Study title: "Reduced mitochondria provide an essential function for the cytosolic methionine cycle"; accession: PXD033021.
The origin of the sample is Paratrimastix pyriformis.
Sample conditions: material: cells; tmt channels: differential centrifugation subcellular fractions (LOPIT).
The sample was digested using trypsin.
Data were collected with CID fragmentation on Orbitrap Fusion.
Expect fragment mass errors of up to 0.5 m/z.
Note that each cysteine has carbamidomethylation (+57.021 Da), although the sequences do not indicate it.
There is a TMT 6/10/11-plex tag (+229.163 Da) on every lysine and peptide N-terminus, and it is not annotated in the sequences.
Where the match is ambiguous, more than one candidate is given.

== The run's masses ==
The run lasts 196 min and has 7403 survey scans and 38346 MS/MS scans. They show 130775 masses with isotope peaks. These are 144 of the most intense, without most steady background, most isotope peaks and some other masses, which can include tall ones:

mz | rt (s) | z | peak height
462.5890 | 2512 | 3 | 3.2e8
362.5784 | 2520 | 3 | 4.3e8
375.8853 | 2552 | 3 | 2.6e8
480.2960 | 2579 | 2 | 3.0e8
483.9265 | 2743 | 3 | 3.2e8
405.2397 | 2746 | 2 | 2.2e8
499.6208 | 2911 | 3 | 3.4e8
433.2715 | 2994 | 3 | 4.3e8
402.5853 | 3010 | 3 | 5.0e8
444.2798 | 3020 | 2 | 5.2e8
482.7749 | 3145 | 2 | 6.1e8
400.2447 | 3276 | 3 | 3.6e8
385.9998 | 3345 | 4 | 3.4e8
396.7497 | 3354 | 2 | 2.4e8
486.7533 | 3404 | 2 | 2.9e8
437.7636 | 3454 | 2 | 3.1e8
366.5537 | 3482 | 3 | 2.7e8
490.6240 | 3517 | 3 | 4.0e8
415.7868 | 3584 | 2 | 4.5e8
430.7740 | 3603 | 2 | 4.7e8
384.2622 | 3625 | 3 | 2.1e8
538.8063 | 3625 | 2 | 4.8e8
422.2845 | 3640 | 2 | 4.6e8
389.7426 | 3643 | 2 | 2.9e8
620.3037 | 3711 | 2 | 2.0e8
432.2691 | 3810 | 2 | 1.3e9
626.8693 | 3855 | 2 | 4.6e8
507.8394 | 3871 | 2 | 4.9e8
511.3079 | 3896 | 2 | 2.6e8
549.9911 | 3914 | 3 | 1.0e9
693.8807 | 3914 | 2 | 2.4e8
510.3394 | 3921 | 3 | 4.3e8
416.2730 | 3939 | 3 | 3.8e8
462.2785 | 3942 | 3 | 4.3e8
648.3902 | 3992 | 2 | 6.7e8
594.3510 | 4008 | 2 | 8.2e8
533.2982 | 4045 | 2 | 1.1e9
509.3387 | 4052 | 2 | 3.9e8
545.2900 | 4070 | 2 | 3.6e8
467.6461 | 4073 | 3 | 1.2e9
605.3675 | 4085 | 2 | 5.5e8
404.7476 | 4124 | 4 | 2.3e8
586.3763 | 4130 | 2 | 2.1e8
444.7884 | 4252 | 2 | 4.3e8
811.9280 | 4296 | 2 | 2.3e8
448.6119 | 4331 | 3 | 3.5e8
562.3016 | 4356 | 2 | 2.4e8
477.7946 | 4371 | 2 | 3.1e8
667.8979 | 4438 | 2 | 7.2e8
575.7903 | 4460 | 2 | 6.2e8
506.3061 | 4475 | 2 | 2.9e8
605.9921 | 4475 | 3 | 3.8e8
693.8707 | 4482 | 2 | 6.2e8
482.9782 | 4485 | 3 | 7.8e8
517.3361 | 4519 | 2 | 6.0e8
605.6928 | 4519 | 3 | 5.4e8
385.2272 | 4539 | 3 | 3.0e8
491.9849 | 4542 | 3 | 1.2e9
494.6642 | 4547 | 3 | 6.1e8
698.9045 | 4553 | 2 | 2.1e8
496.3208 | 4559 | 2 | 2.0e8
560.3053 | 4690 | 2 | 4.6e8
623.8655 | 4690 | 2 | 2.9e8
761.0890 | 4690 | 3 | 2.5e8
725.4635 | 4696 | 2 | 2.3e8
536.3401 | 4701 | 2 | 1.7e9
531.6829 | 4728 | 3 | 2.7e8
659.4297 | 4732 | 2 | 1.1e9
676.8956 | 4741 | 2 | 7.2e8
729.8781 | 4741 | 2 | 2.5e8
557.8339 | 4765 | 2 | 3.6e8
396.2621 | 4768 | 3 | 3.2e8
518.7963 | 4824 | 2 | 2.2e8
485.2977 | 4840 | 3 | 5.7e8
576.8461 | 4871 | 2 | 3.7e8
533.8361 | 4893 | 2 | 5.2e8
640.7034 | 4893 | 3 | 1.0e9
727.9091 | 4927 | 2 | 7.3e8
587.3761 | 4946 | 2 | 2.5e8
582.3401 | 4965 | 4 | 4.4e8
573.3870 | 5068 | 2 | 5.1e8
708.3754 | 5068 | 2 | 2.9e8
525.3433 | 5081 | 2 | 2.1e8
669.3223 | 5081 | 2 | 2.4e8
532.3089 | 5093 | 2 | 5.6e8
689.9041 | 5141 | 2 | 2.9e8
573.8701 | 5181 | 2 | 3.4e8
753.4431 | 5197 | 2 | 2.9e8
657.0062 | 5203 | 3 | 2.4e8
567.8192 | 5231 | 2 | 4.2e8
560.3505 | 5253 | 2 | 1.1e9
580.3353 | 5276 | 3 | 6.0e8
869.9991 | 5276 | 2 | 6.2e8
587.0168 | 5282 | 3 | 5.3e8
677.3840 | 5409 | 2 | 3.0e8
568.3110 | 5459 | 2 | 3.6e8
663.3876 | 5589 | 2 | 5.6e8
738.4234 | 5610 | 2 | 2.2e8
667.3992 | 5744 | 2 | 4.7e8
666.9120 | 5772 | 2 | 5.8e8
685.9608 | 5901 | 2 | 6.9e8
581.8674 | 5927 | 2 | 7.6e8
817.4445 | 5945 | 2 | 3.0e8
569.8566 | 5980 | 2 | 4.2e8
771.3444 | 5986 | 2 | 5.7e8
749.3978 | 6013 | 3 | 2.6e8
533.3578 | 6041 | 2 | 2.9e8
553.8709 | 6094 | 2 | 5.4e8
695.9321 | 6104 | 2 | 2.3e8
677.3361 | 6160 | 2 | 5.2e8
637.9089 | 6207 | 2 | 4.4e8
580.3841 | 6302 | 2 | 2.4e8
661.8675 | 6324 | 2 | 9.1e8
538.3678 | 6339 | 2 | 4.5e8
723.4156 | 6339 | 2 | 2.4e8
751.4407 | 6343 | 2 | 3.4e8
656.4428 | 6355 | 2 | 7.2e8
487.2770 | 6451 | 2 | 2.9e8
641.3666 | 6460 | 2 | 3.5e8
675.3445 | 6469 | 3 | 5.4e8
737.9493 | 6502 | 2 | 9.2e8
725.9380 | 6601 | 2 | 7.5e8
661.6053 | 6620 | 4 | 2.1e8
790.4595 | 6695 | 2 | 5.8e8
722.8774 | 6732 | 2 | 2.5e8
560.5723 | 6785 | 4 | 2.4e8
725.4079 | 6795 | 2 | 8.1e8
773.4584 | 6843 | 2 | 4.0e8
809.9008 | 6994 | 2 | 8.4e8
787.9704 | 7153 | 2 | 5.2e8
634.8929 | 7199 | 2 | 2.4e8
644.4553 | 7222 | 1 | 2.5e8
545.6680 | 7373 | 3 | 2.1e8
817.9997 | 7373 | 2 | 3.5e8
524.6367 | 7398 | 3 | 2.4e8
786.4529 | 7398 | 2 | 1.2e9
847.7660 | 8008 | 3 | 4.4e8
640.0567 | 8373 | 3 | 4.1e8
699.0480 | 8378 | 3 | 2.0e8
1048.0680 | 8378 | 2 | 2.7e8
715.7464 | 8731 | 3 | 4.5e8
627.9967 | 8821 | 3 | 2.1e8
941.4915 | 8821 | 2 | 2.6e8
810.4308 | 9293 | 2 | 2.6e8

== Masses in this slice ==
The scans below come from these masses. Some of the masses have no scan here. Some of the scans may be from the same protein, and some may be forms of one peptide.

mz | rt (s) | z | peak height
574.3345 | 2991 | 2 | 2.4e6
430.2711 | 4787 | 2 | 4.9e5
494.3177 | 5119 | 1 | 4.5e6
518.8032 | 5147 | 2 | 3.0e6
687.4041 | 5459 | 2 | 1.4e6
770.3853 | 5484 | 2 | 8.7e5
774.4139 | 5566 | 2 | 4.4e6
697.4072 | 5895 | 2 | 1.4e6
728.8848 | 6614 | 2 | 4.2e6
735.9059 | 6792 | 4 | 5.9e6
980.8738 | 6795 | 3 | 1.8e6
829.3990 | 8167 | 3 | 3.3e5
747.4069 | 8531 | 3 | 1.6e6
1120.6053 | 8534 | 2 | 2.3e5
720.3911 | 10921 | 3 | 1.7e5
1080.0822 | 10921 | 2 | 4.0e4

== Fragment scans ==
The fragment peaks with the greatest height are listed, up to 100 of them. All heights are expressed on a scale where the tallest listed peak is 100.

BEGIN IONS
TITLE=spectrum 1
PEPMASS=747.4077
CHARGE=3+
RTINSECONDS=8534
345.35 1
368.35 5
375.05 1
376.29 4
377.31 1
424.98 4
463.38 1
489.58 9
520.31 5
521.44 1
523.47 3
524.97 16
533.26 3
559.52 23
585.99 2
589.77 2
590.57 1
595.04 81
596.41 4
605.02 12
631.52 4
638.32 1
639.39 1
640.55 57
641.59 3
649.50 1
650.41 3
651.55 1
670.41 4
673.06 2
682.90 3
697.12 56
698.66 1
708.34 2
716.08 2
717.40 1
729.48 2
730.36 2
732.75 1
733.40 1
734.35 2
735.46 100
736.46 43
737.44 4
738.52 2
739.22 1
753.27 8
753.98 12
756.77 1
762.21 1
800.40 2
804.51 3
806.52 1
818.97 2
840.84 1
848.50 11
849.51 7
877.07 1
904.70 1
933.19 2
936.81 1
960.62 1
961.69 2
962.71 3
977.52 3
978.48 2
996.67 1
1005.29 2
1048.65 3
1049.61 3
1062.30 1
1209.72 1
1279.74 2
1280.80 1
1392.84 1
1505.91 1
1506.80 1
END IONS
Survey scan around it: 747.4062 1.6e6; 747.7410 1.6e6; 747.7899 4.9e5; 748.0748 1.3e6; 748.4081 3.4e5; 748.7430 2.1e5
What each peak is: 368.35 y_4++, 376.29 y_1, 377.31 y_1 13C, 489.58 b_6++, 523.47 y_2, 524.97 b_7++, 605.02 b_8++, 631.52 b_9-H2O++, 640.55 b_9++, 650.41 b_3, 651.55 b_3 13C, 697.12 y_10++ or b_10++, 735.46 y_4, 736.46 y_4 13C, 753.27 b_11++, 848.50 y_5 or b_5, 933.19 b_14++, 961.69 y_6, 977.52 b_6, 978.48 b_6 13C, 1048.65 b_7, 1279.74 b_9, 1280.80 b_9 13C
Putative IDs:
1. YEQVVEACALLPDFK: 99%
Source protein: Multidrug resistance-associated protein (PAPYR_10096, A0ABQ8UDV7)

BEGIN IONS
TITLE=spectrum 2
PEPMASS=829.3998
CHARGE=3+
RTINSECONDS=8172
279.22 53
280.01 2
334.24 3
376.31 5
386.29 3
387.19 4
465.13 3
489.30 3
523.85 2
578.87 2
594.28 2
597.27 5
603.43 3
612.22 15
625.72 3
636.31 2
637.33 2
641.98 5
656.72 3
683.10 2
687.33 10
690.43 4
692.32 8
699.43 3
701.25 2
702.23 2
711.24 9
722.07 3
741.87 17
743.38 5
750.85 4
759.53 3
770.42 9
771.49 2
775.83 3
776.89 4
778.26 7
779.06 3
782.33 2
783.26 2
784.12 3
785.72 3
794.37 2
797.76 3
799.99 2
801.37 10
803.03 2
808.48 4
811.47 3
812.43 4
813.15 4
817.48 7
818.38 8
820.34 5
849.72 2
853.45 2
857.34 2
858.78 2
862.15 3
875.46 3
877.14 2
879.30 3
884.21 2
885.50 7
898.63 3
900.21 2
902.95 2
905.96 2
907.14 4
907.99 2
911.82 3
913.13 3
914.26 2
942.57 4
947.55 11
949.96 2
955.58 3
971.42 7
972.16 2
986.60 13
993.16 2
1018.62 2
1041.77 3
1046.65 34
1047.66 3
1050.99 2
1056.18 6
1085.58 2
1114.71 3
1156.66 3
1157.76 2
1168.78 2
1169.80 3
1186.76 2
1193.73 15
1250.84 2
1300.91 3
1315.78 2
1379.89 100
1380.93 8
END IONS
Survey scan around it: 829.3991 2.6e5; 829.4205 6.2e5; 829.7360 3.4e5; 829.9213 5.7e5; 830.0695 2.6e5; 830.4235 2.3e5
What each peak is: 386.29 y_3, 741.87 b_11-H2O++, 770.42 y_7, 771.49 y_7 13C, 801.37 b_12++, 885.50 y_8, 955.58 b_6, 986.60 y_9 or b_16++, 1085.58 y_10, 1186.76 y_11
Putative IDs:
1. VFCDFGPTFTVTDPTGENPR: 90%
Source protein: Ubiquitin-activating enzyme E1 1 (PAPYR_3168, A0ABQ8UUX3)

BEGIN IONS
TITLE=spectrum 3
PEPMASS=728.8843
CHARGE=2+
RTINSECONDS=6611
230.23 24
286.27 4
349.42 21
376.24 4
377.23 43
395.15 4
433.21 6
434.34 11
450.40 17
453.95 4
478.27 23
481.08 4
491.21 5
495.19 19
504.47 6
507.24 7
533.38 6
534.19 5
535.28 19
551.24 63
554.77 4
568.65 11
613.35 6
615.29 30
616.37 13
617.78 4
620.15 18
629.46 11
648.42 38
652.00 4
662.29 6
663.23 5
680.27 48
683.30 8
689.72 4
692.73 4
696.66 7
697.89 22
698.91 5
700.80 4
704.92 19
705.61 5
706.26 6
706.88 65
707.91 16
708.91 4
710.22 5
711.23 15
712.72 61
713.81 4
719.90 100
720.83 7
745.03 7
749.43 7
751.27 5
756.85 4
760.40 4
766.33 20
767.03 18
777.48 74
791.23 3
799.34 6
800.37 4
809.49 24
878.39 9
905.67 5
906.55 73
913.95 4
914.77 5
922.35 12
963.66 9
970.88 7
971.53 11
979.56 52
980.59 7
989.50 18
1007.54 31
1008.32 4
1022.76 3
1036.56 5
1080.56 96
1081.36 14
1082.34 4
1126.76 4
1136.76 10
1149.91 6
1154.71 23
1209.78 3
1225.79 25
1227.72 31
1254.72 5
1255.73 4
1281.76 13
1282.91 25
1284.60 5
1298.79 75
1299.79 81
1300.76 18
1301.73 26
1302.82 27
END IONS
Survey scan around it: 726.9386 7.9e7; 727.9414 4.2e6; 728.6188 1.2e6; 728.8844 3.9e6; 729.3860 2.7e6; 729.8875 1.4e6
What each peak is: 286.27 y_3-NH3, 349.42 a_1, 377.23 b_1, 433.21 y_4-NH3, 450.40 a_2 or y_4, 478.27 b_2, 533.38 y_5-H2O, 535.28 b_3, 551.24 y_5, 648.42 b_4, 662.29 y_6-H2O, 680.27 y_6, 719.90 p-H2O++, 749.43 a_5, 777.48 b_5, 809.49 y_7, 906.55 b_6, 922.35 y_8, 979.56 y_9, 980.59 y_9 13C, 989.50 b_7-H2O, 1007.54 b_7, 1080.56 y_10, 1081.36 y_10 13C, 1154.71 b_8, 1225.79 b_9, 1254.72 a_10
Putative IDs:
1. FTGLEETFAGR: 99%
Source protein: Multidrug resistance-associated protein (PAPYR_10096, A0ABQ8UDV7)

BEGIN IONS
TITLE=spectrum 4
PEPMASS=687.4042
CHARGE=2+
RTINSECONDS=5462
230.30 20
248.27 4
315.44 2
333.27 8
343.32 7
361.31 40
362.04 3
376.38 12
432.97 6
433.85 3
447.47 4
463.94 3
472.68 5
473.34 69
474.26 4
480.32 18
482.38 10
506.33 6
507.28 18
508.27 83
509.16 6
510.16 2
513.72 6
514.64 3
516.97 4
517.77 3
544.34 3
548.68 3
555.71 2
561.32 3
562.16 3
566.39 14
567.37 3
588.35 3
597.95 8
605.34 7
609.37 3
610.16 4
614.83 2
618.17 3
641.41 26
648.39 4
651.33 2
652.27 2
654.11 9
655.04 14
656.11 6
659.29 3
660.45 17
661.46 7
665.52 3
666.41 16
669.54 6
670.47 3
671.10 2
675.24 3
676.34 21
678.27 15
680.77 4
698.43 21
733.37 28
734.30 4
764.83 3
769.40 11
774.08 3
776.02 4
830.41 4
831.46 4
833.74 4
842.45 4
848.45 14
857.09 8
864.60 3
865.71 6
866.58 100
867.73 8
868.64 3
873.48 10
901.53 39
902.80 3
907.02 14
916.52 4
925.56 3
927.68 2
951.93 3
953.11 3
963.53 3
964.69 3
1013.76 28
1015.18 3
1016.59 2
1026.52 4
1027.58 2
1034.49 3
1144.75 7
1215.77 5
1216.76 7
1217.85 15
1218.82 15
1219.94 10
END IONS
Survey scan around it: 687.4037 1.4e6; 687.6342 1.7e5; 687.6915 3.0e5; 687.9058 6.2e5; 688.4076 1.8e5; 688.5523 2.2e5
What each peak is: 333.27 a_1, 361.31 b_1, 376.38 y_1, 473.34 y_2, 474.26 y_2 13C, 480.32 a_2, 507.28 y_8++, 508.27 b_2, 509.16 b_2 13C, 544.34 y_3, 605.34 b_3, 641.41 y_4, 648.39 a_4, 676.34 b_4, 678.27 p-H2O++, 698.43 y_5, 733.37 b_5, 734.30 b_5 13C, 769.40 y_6, 830.41 b_6, 866.58 y_7, 867.73 y_7 13C, 873.48 a_7, 901.53 b_7, 1013.76 y_8
Putative IDs:
1. MFPAGPAPK: 99%
Source protein: Thioredoxin domain-containing protein (PAPYR_6332, A0ABQ8UH04)

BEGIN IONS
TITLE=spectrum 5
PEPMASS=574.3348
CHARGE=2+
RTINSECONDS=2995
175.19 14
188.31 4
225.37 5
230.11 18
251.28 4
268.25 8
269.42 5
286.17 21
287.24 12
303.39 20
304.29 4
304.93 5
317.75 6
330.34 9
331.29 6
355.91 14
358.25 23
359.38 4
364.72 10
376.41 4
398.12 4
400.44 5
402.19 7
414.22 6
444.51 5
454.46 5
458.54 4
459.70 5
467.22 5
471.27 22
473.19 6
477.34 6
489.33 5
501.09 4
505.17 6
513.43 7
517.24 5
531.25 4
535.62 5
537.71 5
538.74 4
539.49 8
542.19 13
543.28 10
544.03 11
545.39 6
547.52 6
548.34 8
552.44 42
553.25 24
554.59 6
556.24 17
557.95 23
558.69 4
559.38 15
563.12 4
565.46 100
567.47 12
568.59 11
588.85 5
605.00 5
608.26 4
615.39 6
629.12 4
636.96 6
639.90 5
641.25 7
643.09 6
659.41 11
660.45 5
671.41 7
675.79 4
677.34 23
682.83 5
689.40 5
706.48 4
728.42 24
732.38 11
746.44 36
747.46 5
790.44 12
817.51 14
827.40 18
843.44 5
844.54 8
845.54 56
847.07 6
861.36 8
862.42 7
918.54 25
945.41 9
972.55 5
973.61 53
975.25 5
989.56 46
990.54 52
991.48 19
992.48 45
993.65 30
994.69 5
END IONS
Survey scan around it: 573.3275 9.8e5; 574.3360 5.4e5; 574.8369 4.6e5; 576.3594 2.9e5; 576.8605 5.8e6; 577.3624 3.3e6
What each peak is: 175.19 y_1, 286.17 y_2-NH3, 287.24 b_1, 330.34 a_2 or y_6-H2O++, 358.25 b_2, 359.38 b_2 13C, 402.19 y_3, 471.27 b_3 or y_4-H2O, 489.33 y_4, 565.46 p-H2O++, 659.41 b_5, 677.34 y_6, 728.42 b_6-H2O, 746.44 b_6, 747.46 b_6 13C, 790.44 y_7, 817.51 a_7, 827.40 b_7-H2O, 843.44 y_8-H2O, 845.54 b_7, 861.36 y_8, 973.61 b_8
Putative IDs:
1. GALSTSVQR: 99%
Source protein: Syntaxin 8 (PAPYR_7287, A0ABQ8UJ22)

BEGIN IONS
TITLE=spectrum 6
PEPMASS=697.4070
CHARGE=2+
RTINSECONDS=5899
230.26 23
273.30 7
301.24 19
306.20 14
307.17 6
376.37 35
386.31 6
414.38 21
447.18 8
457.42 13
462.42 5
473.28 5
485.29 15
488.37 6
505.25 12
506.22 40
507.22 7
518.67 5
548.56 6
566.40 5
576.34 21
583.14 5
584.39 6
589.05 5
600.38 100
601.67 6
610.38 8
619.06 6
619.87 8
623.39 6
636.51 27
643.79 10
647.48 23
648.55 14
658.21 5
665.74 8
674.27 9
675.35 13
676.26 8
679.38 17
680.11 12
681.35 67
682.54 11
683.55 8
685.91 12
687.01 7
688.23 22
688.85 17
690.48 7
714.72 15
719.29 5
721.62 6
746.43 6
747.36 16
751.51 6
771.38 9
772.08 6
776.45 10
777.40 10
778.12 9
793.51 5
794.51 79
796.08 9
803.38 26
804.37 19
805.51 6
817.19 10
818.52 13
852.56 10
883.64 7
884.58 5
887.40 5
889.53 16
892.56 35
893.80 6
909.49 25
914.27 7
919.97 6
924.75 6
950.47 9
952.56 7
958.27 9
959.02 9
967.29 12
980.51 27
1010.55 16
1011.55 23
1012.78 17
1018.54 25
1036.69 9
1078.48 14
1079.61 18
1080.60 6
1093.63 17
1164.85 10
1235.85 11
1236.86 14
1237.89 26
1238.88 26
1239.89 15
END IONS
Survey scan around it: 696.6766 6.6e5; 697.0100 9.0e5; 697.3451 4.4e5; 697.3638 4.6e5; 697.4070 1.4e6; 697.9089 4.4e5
What each peak is: 273.30 a_1, 301.24 b_1, 376.37 y_1, 386.31 a_2, 414.38 b_2, 457.42 a_3, 485.29 b_3, 488.37 y_2-NH3, 505.25 y_2, 576.34 y_3, 600.38 b_4, 647.48 y_4, 747.36 b_5, 776.45 y_5-H2O, 794.51 y_5, 818.52 b_6, 889.53 b_7, 909.49 y_6, 980.51 y_7, 1018.54 b_8, 1093.63 y_8
Putative IDs:
1. ALADFAAEK: 99%
Source protein: Thioredoxin domain-containing protein (PAPYR_6332, A0ABQ8UH04)

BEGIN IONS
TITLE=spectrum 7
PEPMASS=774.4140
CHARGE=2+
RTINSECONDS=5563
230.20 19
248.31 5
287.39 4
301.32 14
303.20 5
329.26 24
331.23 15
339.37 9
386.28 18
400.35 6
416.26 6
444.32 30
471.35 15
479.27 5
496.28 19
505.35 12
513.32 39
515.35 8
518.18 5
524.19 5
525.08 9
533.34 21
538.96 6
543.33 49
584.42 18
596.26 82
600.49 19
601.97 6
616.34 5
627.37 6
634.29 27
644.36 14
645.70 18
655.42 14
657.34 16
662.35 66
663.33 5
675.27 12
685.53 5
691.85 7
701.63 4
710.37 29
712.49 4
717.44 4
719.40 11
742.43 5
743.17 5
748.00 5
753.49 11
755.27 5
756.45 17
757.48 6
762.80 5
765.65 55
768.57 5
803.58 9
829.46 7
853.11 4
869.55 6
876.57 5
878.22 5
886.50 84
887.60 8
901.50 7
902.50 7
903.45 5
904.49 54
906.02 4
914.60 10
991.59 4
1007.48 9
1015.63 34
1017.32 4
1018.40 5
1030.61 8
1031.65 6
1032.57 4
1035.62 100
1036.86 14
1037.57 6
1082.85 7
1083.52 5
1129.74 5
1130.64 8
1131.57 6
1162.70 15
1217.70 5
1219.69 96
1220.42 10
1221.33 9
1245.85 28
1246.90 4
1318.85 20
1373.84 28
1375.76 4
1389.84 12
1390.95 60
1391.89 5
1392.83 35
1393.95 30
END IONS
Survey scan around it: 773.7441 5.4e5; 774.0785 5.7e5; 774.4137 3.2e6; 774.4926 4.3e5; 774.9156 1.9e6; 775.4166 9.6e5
What each peak is: none made
Putative IDs: no confident match

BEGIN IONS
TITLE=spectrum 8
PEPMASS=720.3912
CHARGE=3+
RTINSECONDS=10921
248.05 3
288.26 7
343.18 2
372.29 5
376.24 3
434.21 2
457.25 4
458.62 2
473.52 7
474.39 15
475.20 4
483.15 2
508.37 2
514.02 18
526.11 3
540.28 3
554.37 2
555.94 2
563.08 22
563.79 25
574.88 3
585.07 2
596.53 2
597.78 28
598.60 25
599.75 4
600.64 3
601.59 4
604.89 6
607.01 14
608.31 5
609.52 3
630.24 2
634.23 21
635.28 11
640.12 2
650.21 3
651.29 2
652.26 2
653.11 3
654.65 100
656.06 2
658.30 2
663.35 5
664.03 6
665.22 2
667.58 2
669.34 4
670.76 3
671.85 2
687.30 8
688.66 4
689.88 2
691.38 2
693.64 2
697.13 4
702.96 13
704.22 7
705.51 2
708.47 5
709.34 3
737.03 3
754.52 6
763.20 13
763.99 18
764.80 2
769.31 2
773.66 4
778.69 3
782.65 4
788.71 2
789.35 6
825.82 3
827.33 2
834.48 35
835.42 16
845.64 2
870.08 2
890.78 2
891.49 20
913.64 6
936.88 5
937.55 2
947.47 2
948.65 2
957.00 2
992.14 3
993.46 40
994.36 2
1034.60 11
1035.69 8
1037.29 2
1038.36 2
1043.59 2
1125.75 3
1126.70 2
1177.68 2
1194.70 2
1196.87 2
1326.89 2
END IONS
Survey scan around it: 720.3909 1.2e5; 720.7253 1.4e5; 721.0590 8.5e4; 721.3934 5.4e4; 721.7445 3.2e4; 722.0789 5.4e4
What each peak is: 288.26 y_2, 372.29 b_2, 474.39 y_3, 475.20 y_3 13C, 514.02 b_8++, 563.79 b_9++, 597.78 b_10-H2O++, 607.01 b_10++, 634.23 y_4, 635.28 y_4 13C, 654.65 b_11-H2O++, 687.30 b_5, 688.66 y_11++, 737.03 y_12++, 763.20 b_13++, 834.48 y_6, 835.42 y_6 13C, 913.64 b_7, 947.47 y_7, 993.46 b_16++, 1034.60 y_8, 1035.69 y_8 13C, 1125.75 b_9, 1126.70 b_9 13C
Putative IDs:
1. AAPMSPELVSLLSCWLR: 99%
Source protein: Metal transporter cnnm-1 (PAPYR_5987, A0ABQ8UGC5)

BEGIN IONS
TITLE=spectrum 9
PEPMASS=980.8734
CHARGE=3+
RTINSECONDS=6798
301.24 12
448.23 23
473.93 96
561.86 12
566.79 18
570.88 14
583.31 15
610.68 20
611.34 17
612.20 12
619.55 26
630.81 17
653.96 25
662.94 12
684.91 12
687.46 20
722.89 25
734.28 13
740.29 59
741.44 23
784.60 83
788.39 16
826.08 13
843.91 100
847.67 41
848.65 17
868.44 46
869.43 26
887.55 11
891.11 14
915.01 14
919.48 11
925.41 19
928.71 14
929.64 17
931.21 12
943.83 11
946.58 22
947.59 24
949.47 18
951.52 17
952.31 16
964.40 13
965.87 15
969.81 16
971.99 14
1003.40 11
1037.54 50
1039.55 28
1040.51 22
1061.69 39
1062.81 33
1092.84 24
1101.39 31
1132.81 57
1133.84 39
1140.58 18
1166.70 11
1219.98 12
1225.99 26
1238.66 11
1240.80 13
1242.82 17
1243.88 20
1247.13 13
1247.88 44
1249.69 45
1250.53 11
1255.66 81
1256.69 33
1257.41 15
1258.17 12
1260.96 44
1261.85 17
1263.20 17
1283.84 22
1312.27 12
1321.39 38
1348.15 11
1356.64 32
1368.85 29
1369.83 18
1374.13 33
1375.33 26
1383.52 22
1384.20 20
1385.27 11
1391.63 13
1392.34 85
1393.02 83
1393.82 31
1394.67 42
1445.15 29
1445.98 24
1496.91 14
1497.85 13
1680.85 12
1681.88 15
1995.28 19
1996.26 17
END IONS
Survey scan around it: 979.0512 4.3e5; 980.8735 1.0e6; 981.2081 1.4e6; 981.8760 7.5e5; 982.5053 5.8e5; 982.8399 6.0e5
What each peak is: 301.24 b_1, 448.23 b_2, 473.93 y_4++, 583.31 a_3, 611.34 b_3, 684.91 b_10++, 687.46 y_8++, 740.29 b_4 or b_11-H2O++, 784.60 b_12++, 843.91 y_11++, 847.67 y_3, 848.65 y_3 13C, 868.44 b_5, 869.43 b_5 13C, 925.41 b_6, 928.71 y_4-H2O, 929.64 y_4-NH3, 946.58 y_4, 951.52 y_13++, 1037.54 y_15++, 1039.55 b_7, 1040.51 b_7 13C, 1061.69 y_5, 1062.81 y_5 13C, 1101.39 y_16++, 1132.81 y_6, 1133.84 y_6 13C, 1140.58 b_8, 1242.82 y_7-H2O, 1243.88 y_7-NH3, 1247.13 y_18++, 1255.66 b_9, 1256.69 b_9 13C, 1260.96 y_7, 1261.85 y_7 13C, 1368.85 b_10, 1369.83 b_10 13C, 1374.13 y_8, 1375.33 y_8 13C, 1445.15 y_9, 1445.98 y_9 13C, 1496.91 b_11, 1497.85 b_11 13C, 1680.85 b_13, 1681.88 b_13 13C
Putative IDs:
1. AFYEQGNTDLQALQADVNKK: 99%
Source protein: Syntaxin 8 (PAPYR_7287, A0ABQ8UJ22)

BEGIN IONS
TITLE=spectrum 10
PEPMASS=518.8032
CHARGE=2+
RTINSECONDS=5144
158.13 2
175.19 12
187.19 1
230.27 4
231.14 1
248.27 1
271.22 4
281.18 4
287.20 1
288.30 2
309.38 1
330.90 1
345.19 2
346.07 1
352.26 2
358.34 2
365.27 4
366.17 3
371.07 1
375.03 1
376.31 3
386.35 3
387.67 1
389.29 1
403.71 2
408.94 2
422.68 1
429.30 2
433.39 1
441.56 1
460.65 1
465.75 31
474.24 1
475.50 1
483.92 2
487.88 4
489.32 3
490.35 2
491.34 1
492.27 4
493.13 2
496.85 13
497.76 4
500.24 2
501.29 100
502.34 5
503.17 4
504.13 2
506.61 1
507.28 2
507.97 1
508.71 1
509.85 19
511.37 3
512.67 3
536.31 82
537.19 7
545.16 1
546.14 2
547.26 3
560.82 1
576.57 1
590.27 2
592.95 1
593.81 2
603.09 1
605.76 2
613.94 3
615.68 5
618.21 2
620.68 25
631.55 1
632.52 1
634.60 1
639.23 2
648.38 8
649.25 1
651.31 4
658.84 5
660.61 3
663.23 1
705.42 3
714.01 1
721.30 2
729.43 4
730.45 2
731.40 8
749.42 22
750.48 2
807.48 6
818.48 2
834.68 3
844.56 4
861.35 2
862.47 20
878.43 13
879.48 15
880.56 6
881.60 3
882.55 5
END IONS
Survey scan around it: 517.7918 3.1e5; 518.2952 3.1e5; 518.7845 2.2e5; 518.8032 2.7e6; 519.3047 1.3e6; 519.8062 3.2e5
What each peak is: 158.13 y_1-NH3, 175.19 y_1, 271.22 y_2-NH3, 358.34 a_2, 386.35 b_2, 501.29 b_3, 502.34 b_3 13C, 509.85 p-H2O++, 536.31 y_4, 537.19 y_4 13C, 648.38 b_4, 649.25 b_4 13C, 651.31 y_5, 731.40 b_5-H2O, 749.42 b_5, 750.48 b_5 13C, 844.56 b_6-H2O, 862.47 b_6
Putative IDs:
1. GVDFTIR: 99%
Source protein: Multidrug resistance-associated protein (PAPYR_10096, A0ABQ8UDV7)

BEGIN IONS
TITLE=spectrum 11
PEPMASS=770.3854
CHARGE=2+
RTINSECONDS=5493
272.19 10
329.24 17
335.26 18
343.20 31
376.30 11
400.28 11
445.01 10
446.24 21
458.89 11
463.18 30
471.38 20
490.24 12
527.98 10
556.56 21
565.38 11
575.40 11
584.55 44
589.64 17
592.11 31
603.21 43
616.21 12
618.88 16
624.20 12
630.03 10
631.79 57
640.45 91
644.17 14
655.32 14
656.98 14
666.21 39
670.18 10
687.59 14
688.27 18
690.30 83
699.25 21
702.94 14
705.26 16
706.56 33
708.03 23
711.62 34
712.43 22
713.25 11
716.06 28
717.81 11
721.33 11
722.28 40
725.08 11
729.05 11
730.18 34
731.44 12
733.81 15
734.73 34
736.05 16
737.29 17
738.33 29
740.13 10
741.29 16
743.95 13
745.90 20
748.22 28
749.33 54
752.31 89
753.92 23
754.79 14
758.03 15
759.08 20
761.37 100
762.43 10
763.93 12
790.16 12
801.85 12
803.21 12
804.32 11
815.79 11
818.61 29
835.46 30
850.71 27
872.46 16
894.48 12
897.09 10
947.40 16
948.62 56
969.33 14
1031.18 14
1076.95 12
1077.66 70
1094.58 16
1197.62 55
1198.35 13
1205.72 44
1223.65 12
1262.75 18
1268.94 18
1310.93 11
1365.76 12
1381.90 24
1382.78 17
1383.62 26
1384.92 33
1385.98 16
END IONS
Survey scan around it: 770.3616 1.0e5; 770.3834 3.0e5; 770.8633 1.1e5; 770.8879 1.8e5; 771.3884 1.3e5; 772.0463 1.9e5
What each peak is: 272.19 y_2, 343.20 y_3, 446.24 b_2, 565.38 a_3, 575.40 b_3-H2O, 690.30 y_6, 722.28 b_4, 947.40 y_9, 1094.58 y_10, 1197.62 b_9, 1223.65 y_11, 1365.76 b_11
Putative IDs:
1. SEFEGAFAEAPR: 99%
Source protein: Ubiquitin-activating enzyme E1 1 (PAPYR_3168, A0ABQ8UUX3)

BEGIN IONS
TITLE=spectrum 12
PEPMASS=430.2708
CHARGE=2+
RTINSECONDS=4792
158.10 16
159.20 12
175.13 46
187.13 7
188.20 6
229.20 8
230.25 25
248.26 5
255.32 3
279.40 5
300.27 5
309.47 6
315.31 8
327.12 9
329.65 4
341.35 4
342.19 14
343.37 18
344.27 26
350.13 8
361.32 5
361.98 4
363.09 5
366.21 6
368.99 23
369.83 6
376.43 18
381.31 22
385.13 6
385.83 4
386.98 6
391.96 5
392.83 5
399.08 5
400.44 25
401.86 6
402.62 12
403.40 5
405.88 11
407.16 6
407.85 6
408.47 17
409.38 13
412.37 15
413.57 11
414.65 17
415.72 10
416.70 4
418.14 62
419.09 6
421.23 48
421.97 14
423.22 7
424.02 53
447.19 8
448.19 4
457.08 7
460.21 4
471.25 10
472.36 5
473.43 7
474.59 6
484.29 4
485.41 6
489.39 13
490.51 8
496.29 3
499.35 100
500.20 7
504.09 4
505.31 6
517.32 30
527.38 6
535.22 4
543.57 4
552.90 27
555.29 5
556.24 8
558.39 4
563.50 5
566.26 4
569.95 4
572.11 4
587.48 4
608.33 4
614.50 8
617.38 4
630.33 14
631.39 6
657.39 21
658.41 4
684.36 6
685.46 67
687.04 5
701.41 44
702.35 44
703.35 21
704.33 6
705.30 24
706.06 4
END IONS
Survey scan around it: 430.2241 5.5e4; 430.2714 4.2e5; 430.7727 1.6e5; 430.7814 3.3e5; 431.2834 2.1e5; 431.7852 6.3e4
What each peak is: none made
Putative IDs: unassigned

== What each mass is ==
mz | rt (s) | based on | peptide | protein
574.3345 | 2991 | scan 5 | GALSTSVQR | Syntaxin 8 (A0ABQ8UJ22)
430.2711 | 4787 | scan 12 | unlabelled | -
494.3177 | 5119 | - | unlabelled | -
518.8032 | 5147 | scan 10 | GVDFTIR | Multidrug resistance-associated protein (A0ABQ8UDV7)
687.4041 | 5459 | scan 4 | MFPAGPAPK | Thioredoxin domain-containing protein (A0ABQ8UH04)
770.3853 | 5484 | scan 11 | SEFEGAFAEAPR | Ubiquitin-activating enzyme E1 1 (A0ABQ8UUX3)
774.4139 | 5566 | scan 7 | unlabelled | -
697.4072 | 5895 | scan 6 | ALADFAAEK | Thioredoxin domain-containing protein (A0ABQ8UH04)
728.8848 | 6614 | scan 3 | FTGLEETFAGR | Multidrug resistance-associated protein (A0ABQ8UDV7)
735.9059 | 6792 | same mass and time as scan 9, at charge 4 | AFYEQGNTDLQALQADVNKK | Syntaxin 8 (A0ABQ8UJ22)
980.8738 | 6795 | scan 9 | AFYEQGNTDLQALQADVNKK | Syntaxin 8 (A0ABQ8UJ22)
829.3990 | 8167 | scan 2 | VFCDFGPTFTVTDPTGENPR | Ubiquitin-activating enzyme E1 1 (A0ABQ8UUX3)
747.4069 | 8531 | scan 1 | YEQVVEACALLPDFK | Multidrug resistance-associated protein (A0ABQ8UDV7)
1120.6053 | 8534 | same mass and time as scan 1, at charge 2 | YEQVVEACALLPDFK | Multidrug resistance-associated protein (A0ABQ8UDV7)
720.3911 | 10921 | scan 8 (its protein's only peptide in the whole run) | AAPMSPELVSLLSCWLR | Metal transporter cnnm-1 (A0ABQ8UGC5) (rests on one peptide)
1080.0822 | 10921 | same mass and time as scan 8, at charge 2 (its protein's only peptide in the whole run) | AAPMSPELVSLLSCWLR | Metal transporter cnnm-1 (A0ABQ8UGC5) (rests on one peptide)

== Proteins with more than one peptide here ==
- Scans 1, 3 and 10: 3 peptides of Multidrug resistance-associated protein (PAPYR_10096, A0ABQ8UDV7). These scans cover residues 312-322, 701-715 and 1404-1410 of its 1640 residues.
- Scans 2 and 11: 2 peptides of Ubiquitin-activating enzyme E1 1 (PAPYR_3168, A0ABQ8UUX3). These scans cover residues 159-178 and 500-511 of its 1113 residues.
- Scans 4 and 6: 2 peptides of Thioredoxin domain-containing protein (PAPYR_6332, A0ABQ8UH04). These scans cover residues 275-283 and 498-506 of its 742 residues.
- Scans 5 and 9: 2 peptides of Syntaxin 8 (PAPYR_7287, A0ABQ8UJ22). These scans cover residues 119-138 and 273-281 of its 333 residues.